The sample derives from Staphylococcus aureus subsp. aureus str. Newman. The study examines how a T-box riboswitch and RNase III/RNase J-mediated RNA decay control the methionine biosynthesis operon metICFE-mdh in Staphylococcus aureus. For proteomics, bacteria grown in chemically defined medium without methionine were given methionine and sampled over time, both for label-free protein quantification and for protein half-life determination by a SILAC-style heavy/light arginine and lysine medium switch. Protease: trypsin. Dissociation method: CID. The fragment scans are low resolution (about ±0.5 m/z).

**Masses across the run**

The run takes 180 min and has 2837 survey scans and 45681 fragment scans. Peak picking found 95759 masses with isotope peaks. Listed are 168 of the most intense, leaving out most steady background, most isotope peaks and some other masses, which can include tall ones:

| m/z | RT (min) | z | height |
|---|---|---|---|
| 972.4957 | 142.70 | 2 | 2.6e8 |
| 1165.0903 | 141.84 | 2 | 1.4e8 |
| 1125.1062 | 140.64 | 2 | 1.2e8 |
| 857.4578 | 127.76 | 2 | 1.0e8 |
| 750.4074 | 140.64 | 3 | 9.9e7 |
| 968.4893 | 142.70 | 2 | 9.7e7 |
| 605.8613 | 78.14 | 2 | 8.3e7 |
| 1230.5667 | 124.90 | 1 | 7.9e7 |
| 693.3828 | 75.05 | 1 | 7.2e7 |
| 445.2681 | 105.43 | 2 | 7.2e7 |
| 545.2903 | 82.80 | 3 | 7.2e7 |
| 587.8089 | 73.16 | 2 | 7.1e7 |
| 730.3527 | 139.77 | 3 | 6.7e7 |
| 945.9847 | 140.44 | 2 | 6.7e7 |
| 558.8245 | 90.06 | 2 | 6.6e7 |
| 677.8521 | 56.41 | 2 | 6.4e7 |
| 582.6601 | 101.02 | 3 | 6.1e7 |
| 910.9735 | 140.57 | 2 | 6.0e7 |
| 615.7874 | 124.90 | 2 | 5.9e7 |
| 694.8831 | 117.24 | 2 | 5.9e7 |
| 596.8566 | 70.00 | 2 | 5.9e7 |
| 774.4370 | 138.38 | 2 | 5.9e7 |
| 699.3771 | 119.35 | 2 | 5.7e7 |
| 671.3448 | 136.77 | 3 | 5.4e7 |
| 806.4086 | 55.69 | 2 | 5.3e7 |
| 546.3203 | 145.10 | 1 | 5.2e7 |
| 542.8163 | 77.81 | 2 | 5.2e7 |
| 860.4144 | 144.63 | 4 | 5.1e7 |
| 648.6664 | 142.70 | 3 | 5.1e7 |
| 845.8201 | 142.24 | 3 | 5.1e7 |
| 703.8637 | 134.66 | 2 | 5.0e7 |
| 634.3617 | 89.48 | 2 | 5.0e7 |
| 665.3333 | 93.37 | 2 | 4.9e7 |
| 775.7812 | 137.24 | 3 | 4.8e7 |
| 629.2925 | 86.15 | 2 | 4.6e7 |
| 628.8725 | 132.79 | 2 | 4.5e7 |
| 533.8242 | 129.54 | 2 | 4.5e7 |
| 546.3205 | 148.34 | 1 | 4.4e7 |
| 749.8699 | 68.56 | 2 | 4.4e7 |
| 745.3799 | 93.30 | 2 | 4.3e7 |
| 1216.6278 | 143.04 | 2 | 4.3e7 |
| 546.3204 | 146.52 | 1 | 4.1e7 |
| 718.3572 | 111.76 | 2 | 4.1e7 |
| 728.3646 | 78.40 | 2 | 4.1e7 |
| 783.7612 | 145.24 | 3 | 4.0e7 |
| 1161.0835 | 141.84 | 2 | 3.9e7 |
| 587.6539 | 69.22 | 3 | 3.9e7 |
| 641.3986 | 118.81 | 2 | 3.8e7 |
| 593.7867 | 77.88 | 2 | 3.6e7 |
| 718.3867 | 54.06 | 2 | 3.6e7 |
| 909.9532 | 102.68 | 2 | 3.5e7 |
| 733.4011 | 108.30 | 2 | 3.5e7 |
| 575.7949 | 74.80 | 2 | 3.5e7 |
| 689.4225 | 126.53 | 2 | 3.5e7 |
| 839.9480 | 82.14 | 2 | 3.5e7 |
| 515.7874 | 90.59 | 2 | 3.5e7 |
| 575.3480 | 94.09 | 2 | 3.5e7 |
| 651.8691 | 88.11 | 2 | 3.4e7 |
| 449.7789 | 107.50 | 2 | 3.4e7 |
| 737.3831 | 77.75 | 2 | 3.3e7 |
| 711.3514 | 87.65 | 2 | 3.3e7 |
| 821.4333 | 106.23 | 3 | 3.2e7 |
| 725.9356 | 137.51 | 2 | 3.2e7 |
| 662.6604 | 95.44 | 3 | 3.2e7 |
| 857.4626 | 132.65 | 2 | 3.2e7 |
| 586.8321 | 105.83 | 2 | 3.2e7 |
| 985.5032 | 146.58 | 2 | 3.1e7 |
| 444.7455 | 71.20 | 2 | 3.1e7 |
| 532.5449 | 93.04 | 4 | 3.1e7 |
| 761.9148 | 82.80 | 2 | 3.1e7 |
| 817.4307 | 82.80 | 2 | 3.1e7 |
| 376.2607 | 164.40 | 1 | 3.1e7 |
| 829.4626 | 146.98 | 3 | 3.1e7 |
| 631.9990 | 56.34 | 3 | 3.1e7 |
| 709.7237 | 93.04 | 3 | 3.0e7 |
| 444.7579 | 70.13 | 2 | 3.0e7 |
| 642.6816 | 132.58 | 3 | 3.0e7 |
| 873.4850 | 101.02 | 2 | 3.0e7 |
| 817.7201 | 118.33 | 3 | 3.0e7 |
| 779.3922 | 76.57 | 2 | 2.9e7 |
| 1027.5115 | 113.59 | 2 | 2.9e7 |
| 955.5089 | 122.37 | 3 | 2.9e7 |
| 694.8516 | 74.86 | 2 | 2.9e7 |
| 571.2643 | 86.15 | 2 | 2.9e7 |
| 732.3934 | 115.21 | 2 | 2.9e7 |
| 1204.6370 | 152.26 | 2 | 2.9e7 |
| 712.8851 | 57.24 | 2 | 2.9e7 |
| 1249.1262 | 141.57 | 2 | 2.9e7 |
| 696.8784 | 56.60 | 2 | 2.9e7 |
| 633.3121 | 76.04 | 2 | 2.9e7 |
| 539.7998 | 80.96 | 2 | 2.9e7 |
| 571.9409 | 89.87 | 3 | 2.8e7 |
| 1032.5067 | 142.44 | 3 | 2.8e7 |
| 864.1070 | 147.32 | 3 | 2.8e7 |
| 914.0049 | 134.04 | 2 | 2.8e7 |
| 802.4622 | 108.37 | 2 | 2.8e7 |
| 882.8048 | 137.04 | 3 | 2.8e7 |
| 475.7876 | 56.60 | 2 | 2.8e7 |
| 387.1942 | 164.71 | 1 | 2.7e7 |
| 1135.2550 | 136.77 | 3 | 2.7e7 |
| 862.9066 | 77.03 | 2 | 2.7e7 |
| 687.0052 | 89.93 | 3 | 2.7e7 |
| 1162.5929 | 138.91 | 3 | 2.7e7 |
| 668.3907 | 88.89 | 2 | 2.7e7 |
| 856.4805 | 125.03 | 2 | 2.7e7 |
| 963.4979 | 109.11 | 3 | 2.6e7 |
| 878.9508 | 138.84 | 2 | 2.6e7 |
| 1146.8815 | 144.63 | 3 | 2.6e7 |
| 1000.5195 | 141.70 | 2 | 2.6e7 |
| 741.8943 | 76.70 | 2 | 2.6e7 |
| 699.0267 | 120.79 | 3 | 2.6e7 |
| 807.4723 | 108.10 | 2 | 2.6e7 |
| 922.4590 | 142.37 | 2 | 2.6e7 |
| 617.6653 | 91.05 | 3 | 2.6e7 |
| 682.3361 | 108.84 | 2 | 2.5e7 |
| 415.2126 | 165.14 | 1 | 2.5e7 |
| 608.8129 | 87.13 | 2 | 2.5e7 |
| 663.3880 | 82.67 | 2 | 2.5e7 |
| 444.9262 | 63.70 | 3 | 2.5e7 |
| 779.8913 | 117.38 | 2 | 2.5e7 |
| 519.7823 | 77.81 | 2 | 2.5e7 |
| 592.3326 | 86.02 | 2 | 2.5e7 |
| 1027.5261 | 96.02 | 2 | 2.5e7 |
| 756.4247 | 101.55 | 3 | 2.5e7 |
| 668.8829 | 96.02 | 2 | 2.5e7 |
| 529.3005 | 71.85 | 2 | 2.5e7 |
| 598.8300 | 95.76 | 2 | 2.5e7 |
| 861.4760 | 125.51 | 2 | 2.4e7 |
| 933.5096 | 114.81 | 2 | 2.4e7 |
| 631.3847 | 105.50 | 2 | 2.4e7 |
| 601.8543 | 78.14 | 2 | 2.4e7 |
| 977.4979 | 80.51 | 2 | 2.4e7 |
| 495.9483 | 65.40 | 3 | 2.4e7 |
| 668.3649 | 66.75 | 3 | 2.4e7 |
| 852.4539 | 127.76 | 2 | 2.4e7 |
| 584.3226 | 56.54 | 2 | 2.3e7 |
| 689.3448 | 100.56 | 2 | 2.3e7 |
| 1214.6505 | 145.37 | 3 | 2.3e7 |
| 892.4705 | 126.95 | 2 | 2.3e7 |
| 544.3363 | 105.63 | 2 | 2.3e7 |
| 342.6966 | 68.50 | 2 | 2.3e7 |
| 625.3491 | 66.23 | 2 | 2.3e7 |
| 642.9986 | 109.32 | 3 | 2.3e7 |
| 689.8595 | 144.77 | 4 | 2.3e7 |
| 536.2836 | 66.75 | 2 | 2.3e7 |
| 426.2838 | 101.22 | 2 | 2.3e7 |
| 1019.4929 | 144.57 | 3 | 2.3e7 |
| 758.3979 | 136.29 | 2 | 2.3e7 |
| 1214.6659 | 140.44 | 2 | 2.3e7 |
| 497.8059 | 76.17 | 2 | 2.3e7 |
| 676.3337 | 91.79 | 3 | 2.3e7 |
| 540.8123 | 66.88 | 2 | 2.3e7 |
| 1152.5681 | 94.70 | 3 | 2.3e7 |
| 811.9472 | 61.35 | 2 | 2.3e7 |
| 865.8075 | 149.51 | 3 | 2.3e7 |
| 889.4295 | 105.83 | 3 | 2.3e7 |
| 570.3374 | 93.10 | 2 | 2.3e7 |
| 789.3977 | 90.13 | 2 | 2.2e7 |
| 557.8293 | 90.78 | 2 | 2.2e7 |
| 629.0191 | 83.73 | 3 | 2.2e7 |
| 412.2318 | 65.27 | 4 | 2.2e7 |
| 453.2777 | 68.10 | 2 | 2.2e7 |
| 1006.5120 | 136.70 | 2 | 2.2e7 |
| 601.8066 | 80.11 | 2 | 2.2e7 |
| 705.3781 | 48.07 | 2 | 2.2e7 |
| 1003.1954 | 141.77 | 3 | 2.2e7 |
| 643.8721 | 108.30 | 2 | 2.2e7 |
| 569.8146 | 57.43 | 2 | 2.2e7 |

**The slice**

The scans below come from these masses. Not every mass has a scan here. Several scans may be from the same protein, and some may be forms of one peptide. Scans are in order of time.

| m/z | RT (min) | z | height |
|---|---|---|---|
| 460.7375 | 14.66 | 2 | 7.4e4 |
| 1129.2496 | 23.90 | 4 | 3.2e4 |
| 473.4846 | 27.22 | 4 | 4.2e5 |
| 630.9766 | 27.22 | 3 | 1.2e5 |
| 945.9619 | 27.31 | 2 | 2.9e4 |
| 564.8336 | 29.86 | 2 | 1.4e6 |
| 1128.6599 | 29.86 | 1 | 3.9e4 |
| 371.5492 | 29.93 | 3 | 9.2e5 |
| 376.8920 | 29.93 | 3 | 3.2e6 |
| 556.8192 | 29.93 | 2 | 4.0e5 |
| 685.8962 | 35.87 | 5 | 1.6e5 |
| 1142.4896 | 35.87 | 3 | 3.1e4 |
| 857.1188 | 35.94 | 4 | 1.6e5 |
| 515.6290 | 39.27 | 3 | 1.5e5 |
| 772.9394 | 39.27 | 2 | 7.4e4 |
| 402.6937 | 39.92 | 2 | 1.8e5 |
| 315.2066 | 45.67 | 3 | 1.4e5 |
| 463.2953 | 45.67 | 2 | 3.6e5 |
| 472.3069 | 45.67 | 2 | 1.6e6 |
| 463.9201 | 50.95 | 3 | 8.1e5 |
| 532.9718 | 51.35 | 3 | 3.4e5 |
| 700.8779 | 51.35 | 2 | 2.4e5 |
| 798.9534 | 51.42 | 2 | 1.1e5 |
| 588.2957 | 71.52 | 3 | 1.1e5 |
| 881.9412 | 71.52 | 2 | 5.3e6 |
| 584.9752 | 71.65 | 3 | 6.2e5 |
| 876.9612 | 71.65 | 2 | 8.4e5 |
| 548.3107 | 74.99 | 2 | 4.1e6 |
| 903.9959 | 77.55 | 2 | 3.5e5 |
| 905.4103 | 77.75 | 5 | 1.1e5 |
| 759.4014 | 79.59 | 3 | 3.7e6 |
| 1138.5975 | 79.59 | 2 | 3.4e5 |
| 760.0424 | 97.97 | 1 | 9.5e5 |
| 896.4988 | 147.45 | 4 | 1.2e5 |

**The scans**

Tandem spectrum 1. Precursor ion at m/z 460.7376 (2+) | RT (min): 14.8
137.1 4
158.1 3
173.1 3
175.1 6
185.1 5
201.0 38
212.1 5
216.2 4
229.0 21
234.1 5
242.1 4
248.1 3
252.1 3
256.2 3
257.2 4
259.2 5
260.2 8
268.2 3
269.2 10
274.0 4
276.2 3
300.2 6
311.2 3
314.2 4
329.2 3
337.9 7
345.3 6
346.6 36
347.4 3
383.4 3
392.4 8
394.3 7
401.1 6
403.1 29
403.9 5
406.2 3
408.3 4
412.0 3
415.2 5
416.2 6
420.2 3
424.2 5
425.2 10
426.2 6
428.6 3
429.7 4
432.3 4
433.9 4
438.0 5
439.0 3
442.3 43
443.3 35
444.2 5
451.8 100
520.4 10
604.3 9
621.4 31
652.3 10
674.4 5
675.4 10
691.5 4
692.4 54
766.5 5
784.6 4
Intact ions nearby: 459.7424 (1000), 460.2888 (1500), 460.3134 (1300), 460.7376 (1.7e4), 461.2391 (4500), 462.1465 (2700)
First choice: DLATNHNK[Label:13C(6)15N(2)], probability 0.99
Fragment matches: {"451.8": "p-H2O++", "692.4": "y6+", "201.0": "a2+", "346.6": "y6++", "621.4": "y5+", "403.1": "y7++", "229.0": "b2+", "652.3": "b6+", "675.4": "y6-NH3+", "269.2": "y2+", "520.4": "y4+", "604.3": "y5-NH3+", "300.2": "b3+", "766.5": "b7+", "674.4": "y6-H2O+", "137.1": "y1-H2O+", "406.2": "y3+", "252.1": "y2-NH3+"}

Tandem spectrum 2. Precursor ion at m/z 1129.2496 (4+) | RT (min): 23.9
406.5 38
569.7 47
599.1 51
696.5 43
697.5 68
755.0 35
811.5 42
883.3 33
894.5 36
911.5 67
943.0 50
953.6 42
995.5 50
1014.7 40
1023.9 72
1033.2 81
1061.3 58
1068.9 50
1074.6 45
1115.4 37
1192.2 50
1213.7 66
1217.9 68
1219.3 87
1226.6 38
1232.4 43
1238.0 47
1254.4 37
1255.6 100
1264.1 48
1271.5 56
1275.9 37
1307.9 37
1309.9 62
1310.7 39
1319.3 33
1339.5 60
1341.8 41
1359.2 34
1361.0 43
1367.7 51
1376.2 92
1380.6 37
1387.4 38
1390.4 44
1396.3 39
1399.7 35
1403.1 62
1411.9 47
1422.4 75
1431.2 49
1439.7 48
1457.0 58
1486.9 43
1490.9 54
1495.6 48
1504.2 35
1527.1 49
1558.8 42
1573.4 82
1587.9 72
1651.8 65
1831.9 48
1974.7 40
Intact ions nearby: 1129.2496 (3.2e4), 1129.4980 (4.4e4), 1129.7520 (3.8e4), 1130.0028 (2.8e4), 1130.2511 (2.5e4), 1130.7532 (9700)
First choice: ATK[Label:13C(6)15N(2)]DESDNDQNNANQANNQAQNNQNQQQANQNQQQQQQR[Label:13C(6)15N(4)], probability 0.90
Fragment matches: {"1587.9": "y27++", "1217.9": "y20++", "697.5": "y5+", "1431.2": "y24++", "1439.7": "b26++", "1495.6": "y25++", "953.6": "y7+", "1226.6": "b11+", "1254.4": "b23++", "1380.6": "y11+"}

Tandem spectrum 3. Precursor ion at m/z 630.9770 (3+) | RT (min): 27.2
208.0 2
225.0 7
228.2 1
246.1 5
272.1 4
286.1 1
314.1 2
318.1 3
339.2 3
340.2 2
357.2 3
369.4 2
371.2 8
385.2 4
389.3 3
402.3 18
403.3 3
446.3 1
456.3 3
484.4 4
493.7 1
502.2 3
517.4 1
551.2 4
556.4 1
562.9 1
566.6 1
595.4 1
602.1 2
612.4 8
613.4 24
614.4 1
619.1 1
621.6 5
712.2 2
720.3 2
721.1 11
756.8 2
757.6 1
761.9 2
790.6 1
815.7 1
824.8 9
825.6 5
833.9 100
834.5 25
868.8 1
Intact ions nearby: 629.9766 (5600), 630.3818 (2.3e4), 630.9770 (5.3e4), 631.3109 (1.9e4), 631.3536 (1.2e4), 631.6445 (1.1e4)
First choice: SHPEPIEDNDK[Label:13C(6)15N(2)]HDTIK[Label:13C(6)15N(2)], probability 0.99
Fragment matches: {"833.9": "y14++", "721.1": "y12++", "225.0": "b2+", "621.6": "y5+", "484.4": "y4+"}

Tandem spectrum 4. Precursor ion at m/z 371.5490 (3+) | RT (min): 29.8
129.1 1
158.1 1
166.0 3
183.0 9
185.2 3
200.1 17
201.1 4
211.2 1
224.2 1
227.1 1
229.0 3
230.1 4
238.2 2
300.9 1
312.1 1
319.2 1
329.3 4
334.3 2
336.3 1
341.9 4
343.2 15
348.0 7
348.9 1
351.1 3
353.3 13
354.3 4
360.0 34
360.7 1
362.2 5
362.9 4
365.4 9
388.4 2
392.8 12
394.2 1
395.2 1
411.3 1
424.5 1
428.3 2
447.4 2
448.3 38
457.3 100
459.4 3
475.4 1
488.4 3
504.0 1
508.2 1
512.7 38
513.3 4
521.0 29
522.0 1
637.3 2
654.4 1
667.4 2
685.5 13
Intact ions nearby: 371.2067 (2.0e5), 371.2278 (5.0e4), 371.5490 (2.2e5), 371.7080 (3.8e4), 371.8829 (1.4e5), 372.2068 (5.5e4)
First choice: AQEVPEAIKK, probability 0.99
Fragment matches: {"457.3": "y8++", "448.3": "y8-H2O++", "200.1": "b2+", "343.2": "y6++", "685.5": "y6+", "392.8": "y7++", "183.0": "b2-NH3+", "329.3": "b3+", "459.4": "y4+", "428.3": "b4+"}

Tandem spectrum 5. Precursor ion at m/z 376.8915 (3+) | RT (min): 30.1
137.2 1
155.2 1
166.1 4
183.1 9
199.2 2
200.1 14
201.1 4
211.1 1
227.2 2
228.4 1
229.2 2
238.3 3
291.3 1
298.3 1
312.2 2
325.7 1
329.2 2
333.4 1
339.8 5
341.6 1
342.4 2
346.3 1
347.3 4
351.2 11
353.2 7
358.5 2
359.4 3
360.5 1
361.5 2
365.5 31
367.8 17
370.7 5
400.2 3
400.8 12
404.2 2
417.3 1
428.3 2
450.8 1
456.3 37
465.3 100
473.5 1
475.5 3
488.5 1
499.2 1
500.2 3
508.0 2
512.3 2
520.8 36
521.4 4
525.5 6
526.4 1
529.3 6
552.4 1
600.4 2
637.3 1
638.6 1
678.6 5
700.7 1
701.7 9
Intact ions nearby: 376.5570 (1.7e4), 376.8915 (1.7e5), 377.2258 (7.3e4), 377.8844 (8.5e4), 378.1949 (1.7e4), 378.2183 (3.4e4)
Relative to scan 4, this peptide measures about 16.03 Da heavier. Recurring here: scan 4's b2+, b3+ and b4+. Shifted by that mass, divided by the ion's charge: that scan's y4+ to 475.5, y6+ to 701.7, y6++ to 351.2, y7++ to 400.8, y8++ to 465.3.
First choice: AQEVPEAIK[Label:13C(6)15N(2)]K[Label:13C(6)15N(2)], probability 0.99
Fragment matches: {"465.3": "y8++", "200.1": "b2+", "400.8": "y7++", "351.2": "y6++", "701.7": "y6+", "183.1": "b2-NH3+", "525.5": "b5+", "238.3": "y4++", "475.5": "y4+", "428.3": "b4+", "329.2": "b3+", "526.4": "b5+ iso1"}

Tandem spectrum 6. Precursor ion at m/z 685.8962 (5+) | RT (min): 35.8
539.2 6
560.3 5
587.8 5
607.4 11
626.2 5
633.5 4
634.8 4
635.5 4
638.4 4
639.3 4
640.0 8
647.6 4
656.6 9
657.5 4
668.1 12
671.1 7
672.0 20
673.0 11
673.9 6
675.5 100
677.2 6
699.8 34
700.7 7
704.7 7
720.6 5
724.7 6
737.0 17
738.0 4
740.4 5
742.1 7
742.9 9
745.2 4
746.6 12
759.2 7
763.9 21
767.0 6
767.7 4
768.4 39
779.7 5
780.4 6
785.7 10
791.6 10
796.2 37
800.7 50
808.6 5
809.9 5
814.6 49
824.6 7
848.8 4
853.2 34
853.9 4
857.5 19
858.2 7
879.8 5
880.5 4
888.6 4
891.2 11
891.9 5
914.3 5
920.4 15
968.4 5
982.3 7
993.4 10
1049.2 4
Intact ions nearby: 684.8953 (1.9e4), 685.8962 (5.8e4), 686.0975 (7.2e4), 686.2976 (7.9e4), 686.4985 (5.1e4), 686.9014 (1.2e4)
First choice: QVESSHSTESQEPSHQDSTPQHEEEYYNK[Label:13C(6)15N(2)], probability 0.99
Fragment matches: {"814.6": "y20+++", "853.2": "y6+", "699.8": "y17+++", "857.5": "y21+++", "668.1": "b6+", "891.2": "y22+++", "742.9": "y18+++", "982.3": "y7+"}

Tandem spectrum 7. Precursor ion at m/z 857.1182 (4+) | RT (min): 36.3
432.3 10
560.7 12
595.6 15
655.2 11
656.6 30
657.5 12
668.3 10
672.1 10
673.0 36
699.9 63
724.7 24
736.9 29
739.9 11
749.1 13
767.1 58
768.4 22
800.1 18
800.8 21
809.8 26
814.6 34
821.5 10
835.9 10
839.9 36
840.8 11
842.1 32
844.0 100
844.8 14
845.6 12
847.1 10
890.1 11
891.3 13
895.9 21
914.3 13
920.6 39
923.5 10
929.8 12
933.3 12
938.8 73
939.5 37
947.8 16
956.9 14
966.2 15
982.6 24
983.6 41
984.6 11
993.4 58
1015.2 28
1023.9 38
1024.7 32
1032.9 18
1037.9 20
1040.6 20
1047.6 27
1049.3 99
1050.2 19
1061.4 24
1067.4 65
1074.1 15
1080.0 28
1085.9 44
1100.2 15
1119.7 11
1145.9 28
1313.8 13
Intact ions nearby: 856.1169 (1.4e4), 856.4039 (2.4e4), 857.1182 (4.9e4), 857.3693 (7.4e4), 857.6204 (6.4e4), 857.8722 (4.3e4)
The same neutral mass as scan 6, at another charge and at about the same time. Shared peaks include that scan's b6+, y17+++, y20+++ and y22+++.
First choice: QVESSHSTESQEPSHQDSTPQHEEEYYNK[Label:13C(6)15N(2)], probability 0.99
Fragment matches: {"1049.3": "y17++", "699.9": "y17+++", "767.1": "y12++", "1023.9": "y26+++", "673.0": "y10++", "814.6": "y20+++", "947.8": "b17++ or y15-H2O++", "956.9": "y15++", "891.3": "y22+++", "890.1": "b16++", "1119.7": "y8+", "432.3": "y3+", "668.3": "b6+"}

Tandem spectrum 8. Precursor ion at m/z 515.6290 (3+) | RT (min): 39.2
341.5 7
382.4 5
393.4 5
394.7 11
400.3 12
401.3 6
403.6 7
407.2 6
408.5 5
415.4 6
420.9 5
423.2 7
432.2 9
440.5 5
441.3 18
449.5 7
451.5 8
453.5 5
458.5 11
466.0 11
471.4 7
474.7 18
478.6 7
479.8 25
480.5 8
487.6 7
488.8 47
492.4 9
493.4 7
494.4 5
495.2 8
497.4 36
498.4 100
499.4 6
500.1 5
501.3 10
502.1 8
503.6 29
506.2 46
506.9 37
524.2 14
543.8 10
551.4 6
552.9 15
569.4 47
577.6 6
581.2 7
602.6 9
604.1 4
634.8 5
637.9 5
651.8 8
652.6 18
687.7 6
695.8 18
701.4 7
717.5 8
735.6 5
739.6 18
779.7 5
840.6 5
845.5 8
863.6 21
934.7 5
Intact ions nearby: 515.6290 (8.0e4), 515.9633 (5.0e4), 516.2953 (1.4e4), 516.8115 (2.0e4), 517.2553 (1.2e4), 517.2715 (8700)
First choice: K[Label:13C(6)15N(2)]GAAIGAGTAGLAGGAASK[Label:13C(6)15N(2)], probability 0.99
Fragment matches: {"498.4": "y6+", "569.4": "y7+", "488.8": "b12++", "863.6": "b11+", "695.8": "b18++ or y18-H2O++", "652.6": "b17++", "441.3": "y5+", "739.6": "y9+", "552.9": "b14++", "717.5": "b9-H2O+", "845.5": "b11-H2O+", "449.5": "b5+", "551.4": "y7-H2O+", "577.6": "b7+", "499.4": "y6+ iso1", "735.6": "b9+"}

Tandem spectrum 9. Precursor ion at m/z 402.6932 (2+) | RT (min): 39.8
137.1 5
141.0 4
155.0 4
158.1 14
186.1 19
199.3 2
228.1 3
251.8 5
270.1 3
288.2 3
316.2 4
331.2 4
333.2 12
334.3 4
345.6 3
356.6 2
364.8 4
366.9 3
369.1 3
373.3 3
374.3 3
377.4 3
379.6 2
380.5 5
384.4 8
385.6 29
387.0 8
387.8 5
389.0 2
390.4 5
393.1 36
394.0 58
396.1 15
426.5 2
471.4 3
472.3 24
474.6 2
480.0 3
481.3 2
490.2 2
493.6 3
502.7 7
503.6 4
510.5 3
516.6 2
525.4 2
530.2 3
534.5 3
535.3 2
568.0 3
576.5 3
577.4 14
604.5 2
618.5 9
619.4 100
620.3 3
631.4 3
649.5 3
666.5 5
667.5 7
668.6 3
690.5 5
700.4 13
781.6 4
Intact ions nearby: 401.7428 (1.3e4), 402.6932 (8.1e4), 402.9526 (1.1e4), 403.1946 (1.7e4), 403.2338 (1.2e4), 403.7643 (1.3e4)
First choice: NAFAMDK[Label:13C(6)15N(2)], probability 0.98
Fragment matches: {"619.4": "y5+", "394.0": "p-H2O++", "472.3": "y4+", "186.1": "b2+", "158.1": "a2+", "333.2": "b3+", "690.5": "y6+", "316.2": "b3-NH3+", "270.1": "y2+", "620.3": "y5+ iso1", "535.3": "b5+"}

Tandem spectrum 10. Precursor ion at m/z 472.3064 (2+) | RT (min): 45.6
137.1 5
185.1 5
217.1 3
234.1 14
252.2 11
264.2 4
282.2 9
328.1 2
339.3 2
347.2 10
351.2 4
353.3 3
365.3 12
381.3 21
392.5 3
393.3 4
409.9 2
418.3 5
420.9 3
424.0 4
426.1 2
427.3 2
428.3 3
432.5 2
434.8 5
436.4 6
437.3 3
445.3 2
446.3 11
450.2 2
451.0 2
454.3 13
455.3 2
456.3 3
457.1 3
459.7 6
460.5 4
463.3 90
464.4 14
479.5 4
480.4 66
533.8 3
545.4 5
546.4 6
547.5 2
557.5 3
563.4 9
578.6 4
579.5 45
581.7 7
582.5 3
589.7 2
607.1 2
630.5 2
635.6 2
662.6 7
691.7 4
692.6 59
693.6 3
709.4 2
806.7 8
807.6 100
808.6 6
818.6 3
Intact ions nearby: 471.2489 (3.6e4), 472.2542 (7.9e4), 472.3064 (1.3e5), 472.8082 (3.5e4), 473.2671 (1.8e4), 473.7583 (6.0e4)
First choice: K[Label:13C(6)15N(2)]DLVVVPR[Label:13C(6)15N(4)], probability 0.99
Fragment matches: {"807.6": "y7+", "463.3": "p-H2O++", "480.4": "y4+", "692.6": "y6+", "579.5": "y5+", "381.3": "y3+", "234.1": "b2-H2O+", "365.3": "b3+", "446.3": "b4-H2O+", "252.2": "b2+", "347.2": "b3-H2O+", "563.4": "b5+", "282.2": "y2+", "662.6": "b6+", "808.6": "y7+ iso1", "436.4": "a4+", "546.4": "b5-NH3+", "185.1": "y1+", "545.4": "b5-H2O+", "264.2": "y2-H2O+", "693.6": "y6+ iso1", "547.5": "b5-NH3+ iso1"}

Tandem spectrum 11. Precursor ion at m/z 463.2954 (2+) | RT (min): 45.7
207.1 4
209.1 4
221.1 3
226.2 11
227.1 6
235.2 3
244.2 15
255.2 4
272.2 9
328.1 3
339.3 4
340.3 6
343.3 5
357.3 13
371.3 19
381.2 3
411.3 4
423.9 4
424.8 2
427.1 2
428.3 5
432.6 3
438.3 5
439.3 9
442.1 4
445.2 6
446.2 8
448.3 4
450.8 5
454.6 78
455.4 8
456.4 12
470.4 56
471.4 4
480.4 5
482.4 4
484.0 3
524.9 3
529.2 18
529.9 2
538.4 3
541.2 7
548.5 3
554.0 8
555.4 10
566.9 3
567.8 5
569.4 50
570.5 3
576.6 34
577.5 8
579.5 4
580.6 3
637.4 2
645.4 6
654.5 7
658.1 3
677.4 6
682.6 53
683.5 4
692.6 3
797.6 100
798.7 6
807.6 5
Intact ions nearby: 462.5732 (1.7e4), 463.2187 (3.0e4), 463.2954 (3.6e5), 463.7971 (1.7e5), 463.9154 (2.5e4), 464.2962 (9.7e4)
First choice: KDLVVVPR, probability 0.99
Fragment matches: {"797.6": "y7+", "454.6": "p-H2O++", "470.4": "y4+", "682.6": "y6+", "569.4": "y5+", "371.3": "y3+", "244.2": "b2+", "357.3": "b3+", "456.4": "b4+", "226.2": "b2-H2O+", "555.4": "b5+", "272.2": "y2+", "439.3": "b4-NH3+", "654.5": "b6+", "340.3": "b3-NH3+", "798.7": "y7+ iso1", "438.3": "b4-H2O+", "339.3": "b3-H2O+", "471.4": "y4+ iso1", "683.5": "y6+ iso1", "570.5": "y5+ iso1", "538.4": "b5-NH3+", "637.4": "b6-NH3+"}

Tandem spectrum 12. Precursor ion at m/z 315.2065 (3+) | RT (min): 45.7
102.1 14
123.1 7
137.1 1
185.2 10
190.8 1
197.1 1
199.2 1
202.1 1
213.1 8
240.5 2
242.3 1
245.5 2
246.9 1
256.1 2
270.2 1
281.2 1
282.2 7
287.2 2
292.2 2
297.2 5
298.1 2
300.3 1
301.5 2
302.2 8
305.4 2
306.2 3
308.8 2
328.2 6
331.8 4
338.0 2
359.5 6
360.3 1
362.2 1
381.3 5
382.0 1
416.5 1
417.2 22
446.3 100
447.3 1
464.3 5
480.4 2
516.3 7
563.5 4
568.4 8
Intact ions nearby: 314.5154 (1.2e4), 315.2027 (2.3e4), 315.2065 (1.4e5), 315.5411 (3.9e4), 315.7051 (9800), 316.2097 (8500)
The same neutral mass as scan 10, at another charge and at about the same time. Recurring here: that scan's b5+, y1+, y2+ and y3+.
First choice: K[Label:13C(6)15N(2)]DLVVVPR[Label:13C(6)15N(4)], probability 0.90
Fragment matches: {"446.3": "b4-H2O+", "185.2": "y1+", "282.2": "y2+", "381.3": "y3+", "464.3": "b4+", "563.5": "b5+", "331.8": "b6++", "447.3": "b4-H2O+ iso1"}

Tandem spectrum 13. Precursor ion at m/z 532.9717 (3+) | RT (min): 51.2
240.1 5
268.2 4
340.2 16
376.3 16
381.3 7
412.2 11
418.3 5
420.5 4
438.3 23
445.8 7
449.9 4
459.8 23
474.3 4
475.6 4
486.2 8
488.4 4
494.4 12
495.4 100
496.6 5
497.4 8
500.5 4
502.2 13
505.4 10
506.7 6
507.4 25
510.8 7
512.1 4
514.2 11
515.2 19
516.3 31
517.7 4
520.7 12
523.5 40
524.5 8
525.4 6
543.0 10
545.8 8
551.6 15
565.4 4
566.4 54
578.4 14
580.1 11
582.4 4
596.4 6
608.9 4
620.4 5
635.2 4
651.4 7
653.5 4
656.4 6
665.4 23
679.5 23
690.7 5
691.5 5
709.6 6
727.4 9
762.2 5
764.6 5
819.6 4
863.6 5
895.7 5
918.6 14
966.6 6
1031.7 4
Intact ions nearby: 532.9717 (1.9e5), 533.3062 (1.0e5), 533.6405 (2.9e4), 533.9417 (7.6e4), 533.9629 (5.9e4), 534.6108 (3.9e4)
First choice: MK[Label:13C(6)15N(2)]PAAPGTGVIAGGPVR[Label:13C(6)15N(4)], probability 0.99
Fragment matches: {"495.4": "y5+", "566.4": "y6+", "516.3": "b11++", "507.4": "b5+", "459.8": "b10++ or y10-H2O++", "665.4": "y15++", "438.3": "y4+", "679.5": "y7+", "918.6": "b10+", "543.0": "b12-H2O++", "497.4": "y11++", "545.8": "y12++", "381.3": "y3+", "1031.7": "b11+", "608.9": "b14++", "819.6": "b9+", "268.2": "b2+"}

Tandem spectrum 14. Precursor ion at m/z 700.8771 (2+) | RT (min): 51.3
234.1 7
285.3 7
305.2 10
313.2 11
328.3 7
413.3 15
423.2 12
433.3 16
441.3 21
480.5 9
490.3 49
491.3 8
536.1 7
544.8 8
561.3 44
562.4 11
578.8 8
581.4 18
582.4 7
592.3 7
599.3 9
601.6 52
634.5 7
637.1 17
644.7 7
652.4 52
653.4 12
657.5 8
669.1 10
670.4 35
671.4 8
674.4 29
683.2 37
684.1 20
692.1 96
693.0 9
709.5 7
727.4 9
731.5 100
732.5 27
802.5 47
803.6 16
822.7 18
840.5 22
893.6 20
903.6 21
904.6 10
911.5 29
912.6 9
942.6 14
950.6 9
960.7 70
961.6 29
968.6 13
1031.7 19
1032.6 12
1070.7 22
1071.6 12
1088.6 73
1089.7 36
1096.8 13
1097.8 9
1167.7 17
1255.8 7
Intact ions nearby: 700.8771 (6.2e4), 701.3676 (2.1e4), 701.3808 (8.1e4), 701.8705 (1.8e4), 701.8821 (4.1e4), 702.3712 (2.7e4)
First choice: GAAIGAGTAGLAGGAASK, probability 0.99
Fragment matches: {"731.5": "y9+", "692.1": "p-H2O++", "1088.6": "y14+", "960.7": "y12+", "601.6": "y15++", "652.4": "b9-H2O+", "490.3": "y6+", "802.5": "y10+", "561.3": "y7+", "1089.7": "y14+ iso1", "670.4": "b9+", "674.4": "y8+", "961.6": "y12+ iso1", "911.5": "b12+", "732.5": "y9+ iso1", "840.5": "b11+", "441.3": "b6+", "903.6": "y11+", "893.6": "b12-H2O+", "1031.7": "y13+", "581.4": "b8-H2O+", "637.1": "y16++", "1167.7": "b16+", "803.6": "y10+ iso1", "433.3": "y5+", "413.3": "a6+", "942.6": "y12-H2O+", "1096.8": "b15+", "968.6": "b13+", "423.2": "b6-H2O+", "1032.6": "y13+ iso1", "653.4": "b9-H2O+ iso1", "313.2": "b4+", "562.4": "y7+ iso1", "305.2": "y3+", "904.6": "y11+ iso1", "912.6": "b12+ iso1", "727.4": "b10+", "950.6": "b13-H2O+", "1097.8": "b15+ iso1", "599.3": "b8+", "671.4": "b9+ iso1", "544.8": "y14++", "657.5": "y8-NH3+", "491.3": "y6+ iso1", "285.3": "a4+", "234.1": "y2+", "592.3": "y15-H2O++", "536.1": "y14-H2O++", "709.5": "b10-H2O+", "1255.8": "y16-NH3+"}

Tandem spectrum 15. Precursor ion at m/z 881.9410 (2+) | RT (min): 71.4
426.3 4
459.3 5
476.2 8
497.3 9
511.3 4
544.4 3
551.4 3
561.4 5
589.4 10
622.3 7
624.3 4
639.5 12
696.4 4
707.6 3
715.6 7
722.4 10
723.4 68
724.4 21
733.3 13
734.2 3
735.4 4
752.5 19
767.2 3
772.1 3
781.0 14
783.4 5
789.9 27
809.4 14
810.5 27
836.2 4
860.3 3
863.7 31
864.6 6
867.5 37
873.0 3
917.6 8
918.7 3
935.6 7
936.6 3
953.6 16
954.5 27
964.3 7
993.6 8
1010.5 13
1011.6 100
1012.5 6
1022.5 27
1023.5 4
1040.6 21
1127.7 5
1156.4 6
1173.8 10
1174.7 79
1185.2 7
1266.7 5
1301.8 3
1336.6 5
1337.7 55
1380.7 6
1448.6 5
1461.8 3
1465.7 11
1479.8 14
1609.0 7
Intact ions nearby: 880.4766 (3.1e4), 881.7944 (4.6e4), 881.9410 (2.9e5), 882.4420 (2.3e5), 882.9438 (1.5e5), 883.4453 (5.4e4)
First choice: IAIQYYGSGSPENVEK[Label:13C(6)15N(2)], probability 0.99
Fragment matches: {"1011.6": "y10+", "1174.7": "y11+", "723.4": "y6+", "1337.7": "y12+", "867.5": "y8+", "810.5": "y7+", "954.5": "y9+", "1022.5": "b10-H2O+", "789.9": "y14++", "724.4": "y6+ iso1", "1040.6": "b10+", "752.5": "b6+", "953.6": "b9+", "1479.8": "b14+", "781.0": "y14-H2O++", "809.4": "b7+", "733.3": "y13++", "1465.7": "y13+", "589.4": "b5+", "497.3": "y4+", "993.6": "y10-H2O+", "935.6": "b9-H2O+", "1012.5": "y10+ iso1", "1380.7": "b13+", "1266.7": "b12+", "561.4": "a5+", "735.4": "b6-NH3+", "426.3": "b4+", "1461.8": "b14-H2O+"}

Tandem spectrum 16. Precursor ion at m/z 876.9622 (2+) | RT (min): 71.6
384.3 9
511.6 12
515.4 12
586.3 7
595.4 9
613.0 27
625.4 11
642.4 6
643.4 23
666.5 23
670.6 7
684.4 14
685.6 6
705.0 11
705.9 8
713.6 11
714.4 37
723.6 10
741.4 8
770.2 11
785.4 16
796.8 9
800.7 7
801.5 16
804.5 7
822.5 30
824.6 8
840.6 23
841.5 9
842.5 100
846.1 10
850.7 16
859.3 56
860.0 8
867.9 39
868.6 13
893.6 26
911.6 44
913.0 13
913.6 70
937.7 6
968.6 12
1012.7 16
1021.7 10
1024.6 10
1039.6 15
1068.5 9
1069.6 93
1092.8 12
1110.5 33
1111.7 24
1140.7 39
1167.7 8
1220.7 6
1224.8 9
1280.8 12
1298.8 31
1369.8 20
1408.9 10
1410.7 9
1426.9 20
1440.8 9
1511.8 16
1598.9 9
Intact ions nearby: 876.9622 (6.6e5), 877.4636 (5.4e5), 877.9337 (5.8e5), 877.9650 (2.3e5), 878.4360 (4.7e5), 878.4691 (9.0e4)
First choice: AAAIGAGTAGVAGAAGAMAASK[Label:13C(6)15N(2)], probability 0.99
Fragment matches: {"842.5": "y10+", "1069.6": "y13+", "913.6": "y11+", "911.6": "b12+", "867.9": "p-H2O++", "1140.7": "y14+", "714.4": "y8+", "1110.5": "b15+", "1298.8": "y16+", "822.5": "b11-H2O+", "893.6": "b12-H2O+", "840.6": "b11+", "643.4": "y7+", "666.5": "b9-H2O+", "1426.9": "y18+", "1369.8": "y17+", "1012.7": "y12+", "1511.8": "b20+", "785.4": "y9+", "1039.6": "b14+", "684.4": "b9+", "1280.8": "y16-H2O+", "968.6": "b13+", "515.4": "y5+", "705.0": "y18-H2O++", "625.4": "y7-H2O+", "723.6": "b10-H2O+", "841.5": "b11+ iso1", "1598.9": "b21+", "595.4": "b8-H2O+", "1440.8": "b19+", "384.3": "b5+ or y4+", "1167.7": "b16+", "741.4": "b10+", "824.6": "y10-H2O+", "586.3": "y6+", "1220.7": "b17-H2O+"}

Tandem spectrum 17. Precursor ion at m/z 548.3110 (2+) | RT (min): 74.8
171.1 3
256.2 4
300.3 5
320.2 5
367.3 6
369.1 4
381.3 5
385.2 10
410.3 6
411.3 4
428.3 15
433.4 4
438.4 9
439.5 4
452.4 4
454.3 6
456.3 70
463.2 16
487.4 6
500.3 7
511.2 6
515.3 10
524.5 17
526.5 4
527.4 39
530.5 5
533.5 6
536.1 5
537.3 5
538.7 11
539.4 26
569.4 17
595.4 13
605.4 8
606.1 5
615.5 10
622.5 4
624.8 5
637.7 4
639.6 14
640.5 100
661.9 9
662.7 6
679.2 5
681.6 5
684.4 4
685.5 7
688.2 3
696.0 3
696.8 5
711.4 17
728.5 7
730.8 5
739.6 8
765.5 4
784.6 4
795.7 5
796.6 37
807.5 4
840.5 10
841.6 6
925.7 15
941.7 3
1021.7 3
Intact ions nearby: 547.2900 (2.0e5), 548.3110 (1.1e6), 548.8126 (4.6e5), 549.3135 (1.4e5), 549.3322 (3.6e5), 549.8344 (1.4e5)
First choice: unknown

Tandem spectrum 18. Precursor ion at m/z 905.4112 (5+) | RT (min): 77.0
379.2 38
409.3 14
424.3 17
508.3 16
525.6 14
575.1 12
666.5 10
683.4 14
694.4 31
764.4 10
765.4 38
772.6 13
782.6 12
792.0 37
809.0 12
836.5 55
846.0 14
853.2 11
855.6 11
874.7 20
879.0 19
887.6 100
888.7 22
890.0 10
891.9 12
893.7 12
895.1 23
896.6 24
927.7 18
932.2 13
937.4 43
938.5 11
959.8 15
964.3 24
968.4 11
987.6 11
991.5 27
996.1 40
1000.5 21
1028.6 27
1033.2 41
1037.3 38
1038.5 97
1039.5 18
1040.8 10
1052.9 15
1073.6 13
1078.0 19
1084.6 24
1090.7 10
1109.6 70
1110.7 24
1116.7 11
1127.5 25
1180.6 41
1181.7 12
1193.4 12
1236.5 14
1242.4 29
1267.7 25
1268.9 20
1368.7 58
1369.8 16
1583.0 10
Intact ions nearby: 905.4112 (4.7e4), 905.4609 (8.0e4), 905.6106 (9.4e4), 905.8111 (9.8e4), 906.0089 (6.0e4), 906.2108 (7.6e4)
First choice: QSIDTNSHQDHTEDVEK[Label:13C(6)15N(2)]DQSELEHQDTIENTEQQFPPR[Label:13C(6)15N(4)], probability 0.60
Fragment matches: {"1368.7": "y11+", "379.2": "y3+", "765.4": "y6-NH3+", "896.6": "y22+++", "1369.8": "y11+ iso1", "508.3": "y4-H2O+", "782.6": "y6+", "764.4": "y6-H2O+ or y19-H2O+++"}

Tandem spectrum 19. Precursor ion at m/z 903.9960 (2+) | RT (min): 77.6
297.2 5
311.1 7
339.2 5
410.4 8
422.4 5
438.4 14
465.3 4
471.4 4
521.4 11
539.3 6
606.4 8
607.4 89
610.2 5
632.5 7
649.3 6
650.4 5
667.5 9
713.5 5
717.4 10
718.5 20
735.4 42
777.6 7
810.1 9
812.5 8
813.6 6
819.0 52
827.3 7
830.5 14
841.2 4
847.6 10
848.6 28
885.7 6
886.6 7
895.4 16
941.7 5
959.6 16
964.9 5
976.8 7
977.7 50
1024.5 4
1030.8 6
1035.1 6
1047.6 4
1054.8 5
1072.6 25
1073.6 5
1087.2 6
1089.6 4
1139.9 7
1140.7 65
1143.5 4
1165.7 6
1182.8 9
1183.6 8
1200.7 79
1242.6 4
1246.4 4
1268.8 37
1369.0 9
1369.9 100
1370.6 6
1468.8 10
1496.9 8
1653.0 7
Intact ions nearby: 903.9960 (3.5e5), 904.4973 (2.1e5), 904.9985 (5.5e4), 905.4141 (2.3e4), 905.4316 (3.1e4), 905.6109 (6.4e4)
First choice: IGPAVTQYEIQPAQGVK[Label:13C(6)15N(2)], probability 0.99
Fragment matches: {"1369.9": "y12+", "607.4": "y6+", "1200.7": "b11+", "1140.7": "y10+", "819.0": "y15++", "977.7": "y9+", "735.4": "y7+", "1268.8": "y11+", "848.6": "y8+", "1072.6": "b10+", "718.5": "y7-NH3+", "959.6": "b9+", "895.4": "p-H2O++", "438.4": "b5+", "830.5": "b8+", "521.4": "b6-H2O+", "1468.8": "y13+", "847.6": "y16++", "717.4": "y7-H2O+", "667.5": "b7+", "1369.0": "b13+", "810.1": "y15-H2O++", "1182.8": "b11-H2O+", "812.5": "b8-H2O+", "410.4": "a5+", "1496.9": "b14+", "1653.0": "b16+", "539.3": "b6+", "941.7": "b9-H2O+", "1054.8": "b10-H2O+", "1073.6": "b10+ iso1", "422.4": "y4-NH3+", "339.2": "b4+"}

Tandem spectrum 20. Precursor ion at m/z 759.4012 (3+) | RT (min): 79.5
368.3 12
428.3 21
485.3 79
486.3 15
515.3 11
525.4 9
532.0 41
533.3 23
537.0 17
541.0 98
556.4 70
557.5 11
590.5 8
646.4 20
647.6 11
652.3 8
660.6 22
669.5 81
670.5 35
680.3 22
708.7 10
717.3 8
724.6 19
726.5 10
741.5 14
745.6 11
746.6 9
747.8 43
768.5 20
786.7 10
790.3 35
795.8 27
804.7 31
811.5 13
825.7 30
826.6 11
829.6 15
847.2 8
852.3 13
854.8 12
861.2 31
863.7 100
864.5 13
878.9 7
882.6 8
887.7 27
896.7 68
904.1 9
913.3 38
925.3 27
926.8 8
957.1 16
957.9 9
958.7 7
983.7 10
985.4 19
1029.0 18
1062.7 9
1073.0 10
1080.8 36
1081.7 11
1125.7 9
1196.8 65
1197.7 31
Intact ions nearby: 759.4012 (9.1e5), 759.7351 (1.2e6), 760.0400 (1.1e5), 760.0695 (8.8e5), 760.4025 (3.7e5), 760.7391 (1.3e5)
First choice: YGSGSVFMKPAAPGTGVIAGGPVR, probability 0.99
Fragment matches: {"863.7": "y18++", "541.0": "y12++", "669.5": "y7+", "485.3": "y5+", "556.4": "y6+", "896.7": "b19++", "1196.8": "b12+", "913.3": "y19++", "1080.8": "y12+", "790.3": "y17++", "670.5": "y7+ iso1", "804.7": "b17++", "861.2": "b18++", "1197.7": "b12+ iso1", "825.7": "y9+", "887.7": "b19-H2O++", "925.3": "b20++", "533.3": "b6-H2O+", "660.6": "y15++", "428.3": "y4+", "768.5": "y8+", "724.6": "y16++", "985.4": "y21++", "486.3": "y5+ iso1", "829.6": "b8+", "811.5": "b8-H2O+", "557.5": "y6+ iso1", "1081.7": "y12+ iso1", "826.6": "y9+ iso1", "726.5": "b15++", "983.7": "y11+", "1125.7": "b11+"}

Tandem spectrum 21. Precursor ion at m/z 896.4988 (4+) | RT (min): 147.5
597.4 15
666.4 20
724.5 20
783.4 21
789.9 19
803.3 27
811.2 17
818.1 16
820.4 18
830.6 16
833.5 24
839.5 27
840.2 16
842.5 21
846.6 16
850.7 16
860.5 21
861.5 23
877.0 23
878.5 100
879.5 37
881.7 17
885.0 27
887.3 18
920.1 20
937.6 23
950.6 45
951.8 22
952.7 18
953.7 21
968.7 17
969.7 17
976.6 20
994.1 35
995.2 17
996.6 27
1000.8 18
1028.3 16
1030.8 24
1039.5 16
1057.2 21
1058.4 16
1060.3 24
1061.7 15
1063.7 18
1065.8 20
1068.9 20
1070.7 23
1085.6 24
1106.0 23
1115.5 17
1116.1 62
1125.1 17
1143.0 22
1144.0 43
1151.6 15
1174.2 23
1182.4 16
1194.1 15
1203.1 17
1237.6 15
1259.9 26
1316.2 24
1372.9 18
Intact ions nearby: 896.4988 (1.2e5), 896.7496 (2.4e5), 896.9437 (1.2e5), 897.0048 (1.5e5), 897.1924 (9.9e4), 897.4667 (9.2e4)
First choice: AYIGDILK[Label:13C(6)15N(2)]ADTIDQALADFK[Label:13C(6)15N(2)]PEIIINQITDLK[Label:13C(6)15N(2)], probability 0.70
Fragment matches: {"1144.0": "b31+++", "994.1": "y17++", "839.5": "y7+", "1259.9": "b23++", "1316.2": "b24++ or y23++", "937.6": "y16++", "953.7": "b9+ or b26+++", "1065.8": "y9+", "1372.9": "b25++", "1203.1": "b22++", "1151.6": "b11-H2O+ or y20++", "597.4": "y5+"}

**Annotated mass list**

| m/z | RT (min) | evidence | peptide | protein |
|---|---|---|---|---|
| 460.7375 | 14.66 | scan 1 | DLATNHNK[Label:13C(6)15N(2)] | ebpS |
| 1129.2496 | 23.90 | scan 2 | ATK[Label:13C(6)15N(2)]DESDNDQNNANQANNQAQNNQNQQQANQNQQQQQQR[Label:13C(6)15N(4)] | ebpS |
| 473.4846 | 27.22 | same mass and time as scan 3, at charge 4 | SHPEPIEDNDK[Label:13C(6)15N(2)]HDTIK[Label:13C(6)15N(2)] | ebpS |
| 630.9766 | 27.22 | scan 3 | SHPEPIEDNDK[Label:13C(6)15N(2)]HDTIK[Label:13C(6)15N(2)] | ebpS |
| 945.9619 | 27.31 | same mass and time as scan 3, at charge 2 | SHPEPIEDNDK[Label:13C(6)15N(2)]HDTIK[Label:13C(6)15N(2)] | ebpS |
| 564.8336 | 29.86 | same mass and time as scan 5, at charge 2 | AQEVPEAIK[Label:13C(6)15N(2)]K[Label:13C(6)15N(2)] | rpsE |
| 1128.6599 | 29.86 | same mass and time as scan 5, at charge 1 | AQEVPEAIK[Label:13C(6)15N(2)]K[Label:13C(6)15N(2)] | rpsE |
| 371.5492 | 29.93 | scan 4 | AQEVPEAIKK | rpsE |
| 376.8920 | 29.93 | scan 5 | AQEVPEAIK[Label:13C(6)15N(2)]K[Label:13C(6)15N(2)] | rpsE |
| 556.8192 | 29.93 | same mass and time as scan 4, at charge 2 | AQEVPEAIKK | rpsE |
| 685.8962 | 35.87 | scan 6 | QVESSHSTESQEPSHQDSTPQHEEEYYNK[Label:13C(6)15N(2)] | ebpS |
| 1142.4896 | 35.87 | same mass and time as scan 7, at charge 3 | QVESSHSTESQEPSHQDSTPQHEEEYYNK[Label:13C(6)15N(2)] | ebpS |
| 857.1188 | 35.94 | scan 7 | QVESSHSTESQEPSHQDSTPQHEEEYYNK[Label:13C(6)15N(2)] | ebpS |
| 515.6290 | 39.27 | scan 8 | K[Label:13C(6)15N(2)]GAAIGAGTAGLAGGAASK[Label:13C(6)15N(2)] | ebpS |
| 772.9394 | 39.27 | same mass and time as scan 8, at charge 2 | K[Label:13C(6)15N(2)]GAAIGAGTAGLAGGAASK[Label:13C(6)15N(2)] | ebpS |
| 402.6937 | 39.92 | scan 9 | NAFAMDK[Label:13C(6)15N(2)] | ebpS |
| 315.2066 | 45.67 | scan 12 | K[Label:13C(6)15N(2)]DLVVVPR[Label:13C(6)15N(4)] | rpsE |
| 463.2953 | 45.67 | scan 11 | KDLVVVPR | rpsE |
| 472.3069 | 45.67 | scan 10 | K[Label:13C(6)15N(2)]DLVVVPR[Label:13C(6)15N(4)] | rpsE |
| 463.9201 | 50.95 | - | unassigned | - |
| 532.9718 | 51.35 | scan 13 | MK[Label:13C(6)15N(2)]PAAPGTGVIAGGPVR[Label:13C(6)15N(4)] | rpsE |
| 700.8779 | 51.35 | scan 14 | GAAIGAGTAGLAGGAASK | ebpS |
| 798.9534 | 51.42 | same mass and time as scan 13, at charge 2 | MK[Label:13C(6)15N(2)]PAAPGTGVIAGGPVR[Label:13C(6)15N(4)] | rpsE |
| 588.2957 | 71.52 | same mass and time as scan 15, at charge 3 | IAIQYYGSGSPENVEK[Label:13C(6)15N(2)] | ebpS |
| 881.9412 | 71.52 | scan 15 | IAIQYYGSGSPENVEK[Label:13C(6)15N(2)] | ebpS |
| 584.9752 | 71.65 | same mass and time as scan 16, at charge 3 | AAAIGAGTAGVAGAAGAMAASK[Label:13C(6)15N(2)] | ebpS |
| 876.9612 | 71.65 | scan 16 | AAAIGAGTAGVAGAAGAMAASK[Label:13C(6)15N(2)] | ebpS |
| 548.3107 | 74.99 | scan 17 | unassigned | - |
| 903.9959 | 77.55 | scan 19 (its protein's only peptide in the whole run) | IGPAVTQYEIQPAQGVK[Label:13C(6)15N(2)] | ftsK (rests on one peptide) |
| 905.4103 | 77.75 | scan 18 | QSIDTNSHQDHTEDVEK[Label:13C(6)15N(2)]DQSELEHQDTIENTEQQFPPR[Label:13C(6)15N(4)] (uncertain) | ebpS, if the peptide is right |
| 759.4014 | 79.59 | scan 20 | YGSGSVFMKPAAPGTGVIAGGPVR | rpsE |
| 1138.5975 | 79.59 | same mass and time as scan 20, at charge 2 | YGSGSVFMKPAAPGTGVIAGGPVR | rpsE |
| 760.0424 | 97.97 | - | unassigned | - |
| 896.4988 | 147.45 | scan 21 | AYIGDILK[Label:13C(6)15N(2)]ADTIDQALADFK[Label:13C(6)15N(2)]PEIIINQITDLK[Label:13C(6)15N(2)] (uncertain) | NAD dependent epimerase/dehydratase family protein (A0A0H3KIN8), if the peptide is right |

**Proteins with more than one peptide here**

- Scans 1, 2, 3, 6, 7, 8, 9, 14, 15 and 16: 9 peptides of Elastin-binding protein EbpS (ebpS, A6QH29). These scans cover residues 61-68, 92-143, 205-226, 264-282, 394-432 and 450-465 of its 486 residues. Scan 18 may belong here too.
- Scans 4, 5, 10, 11, 12, 13 and 20: 4 peptides of Small ribosomal subunit protein uS5 (rpsE, P66578). These scans cover residues 53-62, 69-76 and 89-112 of its 166 residues.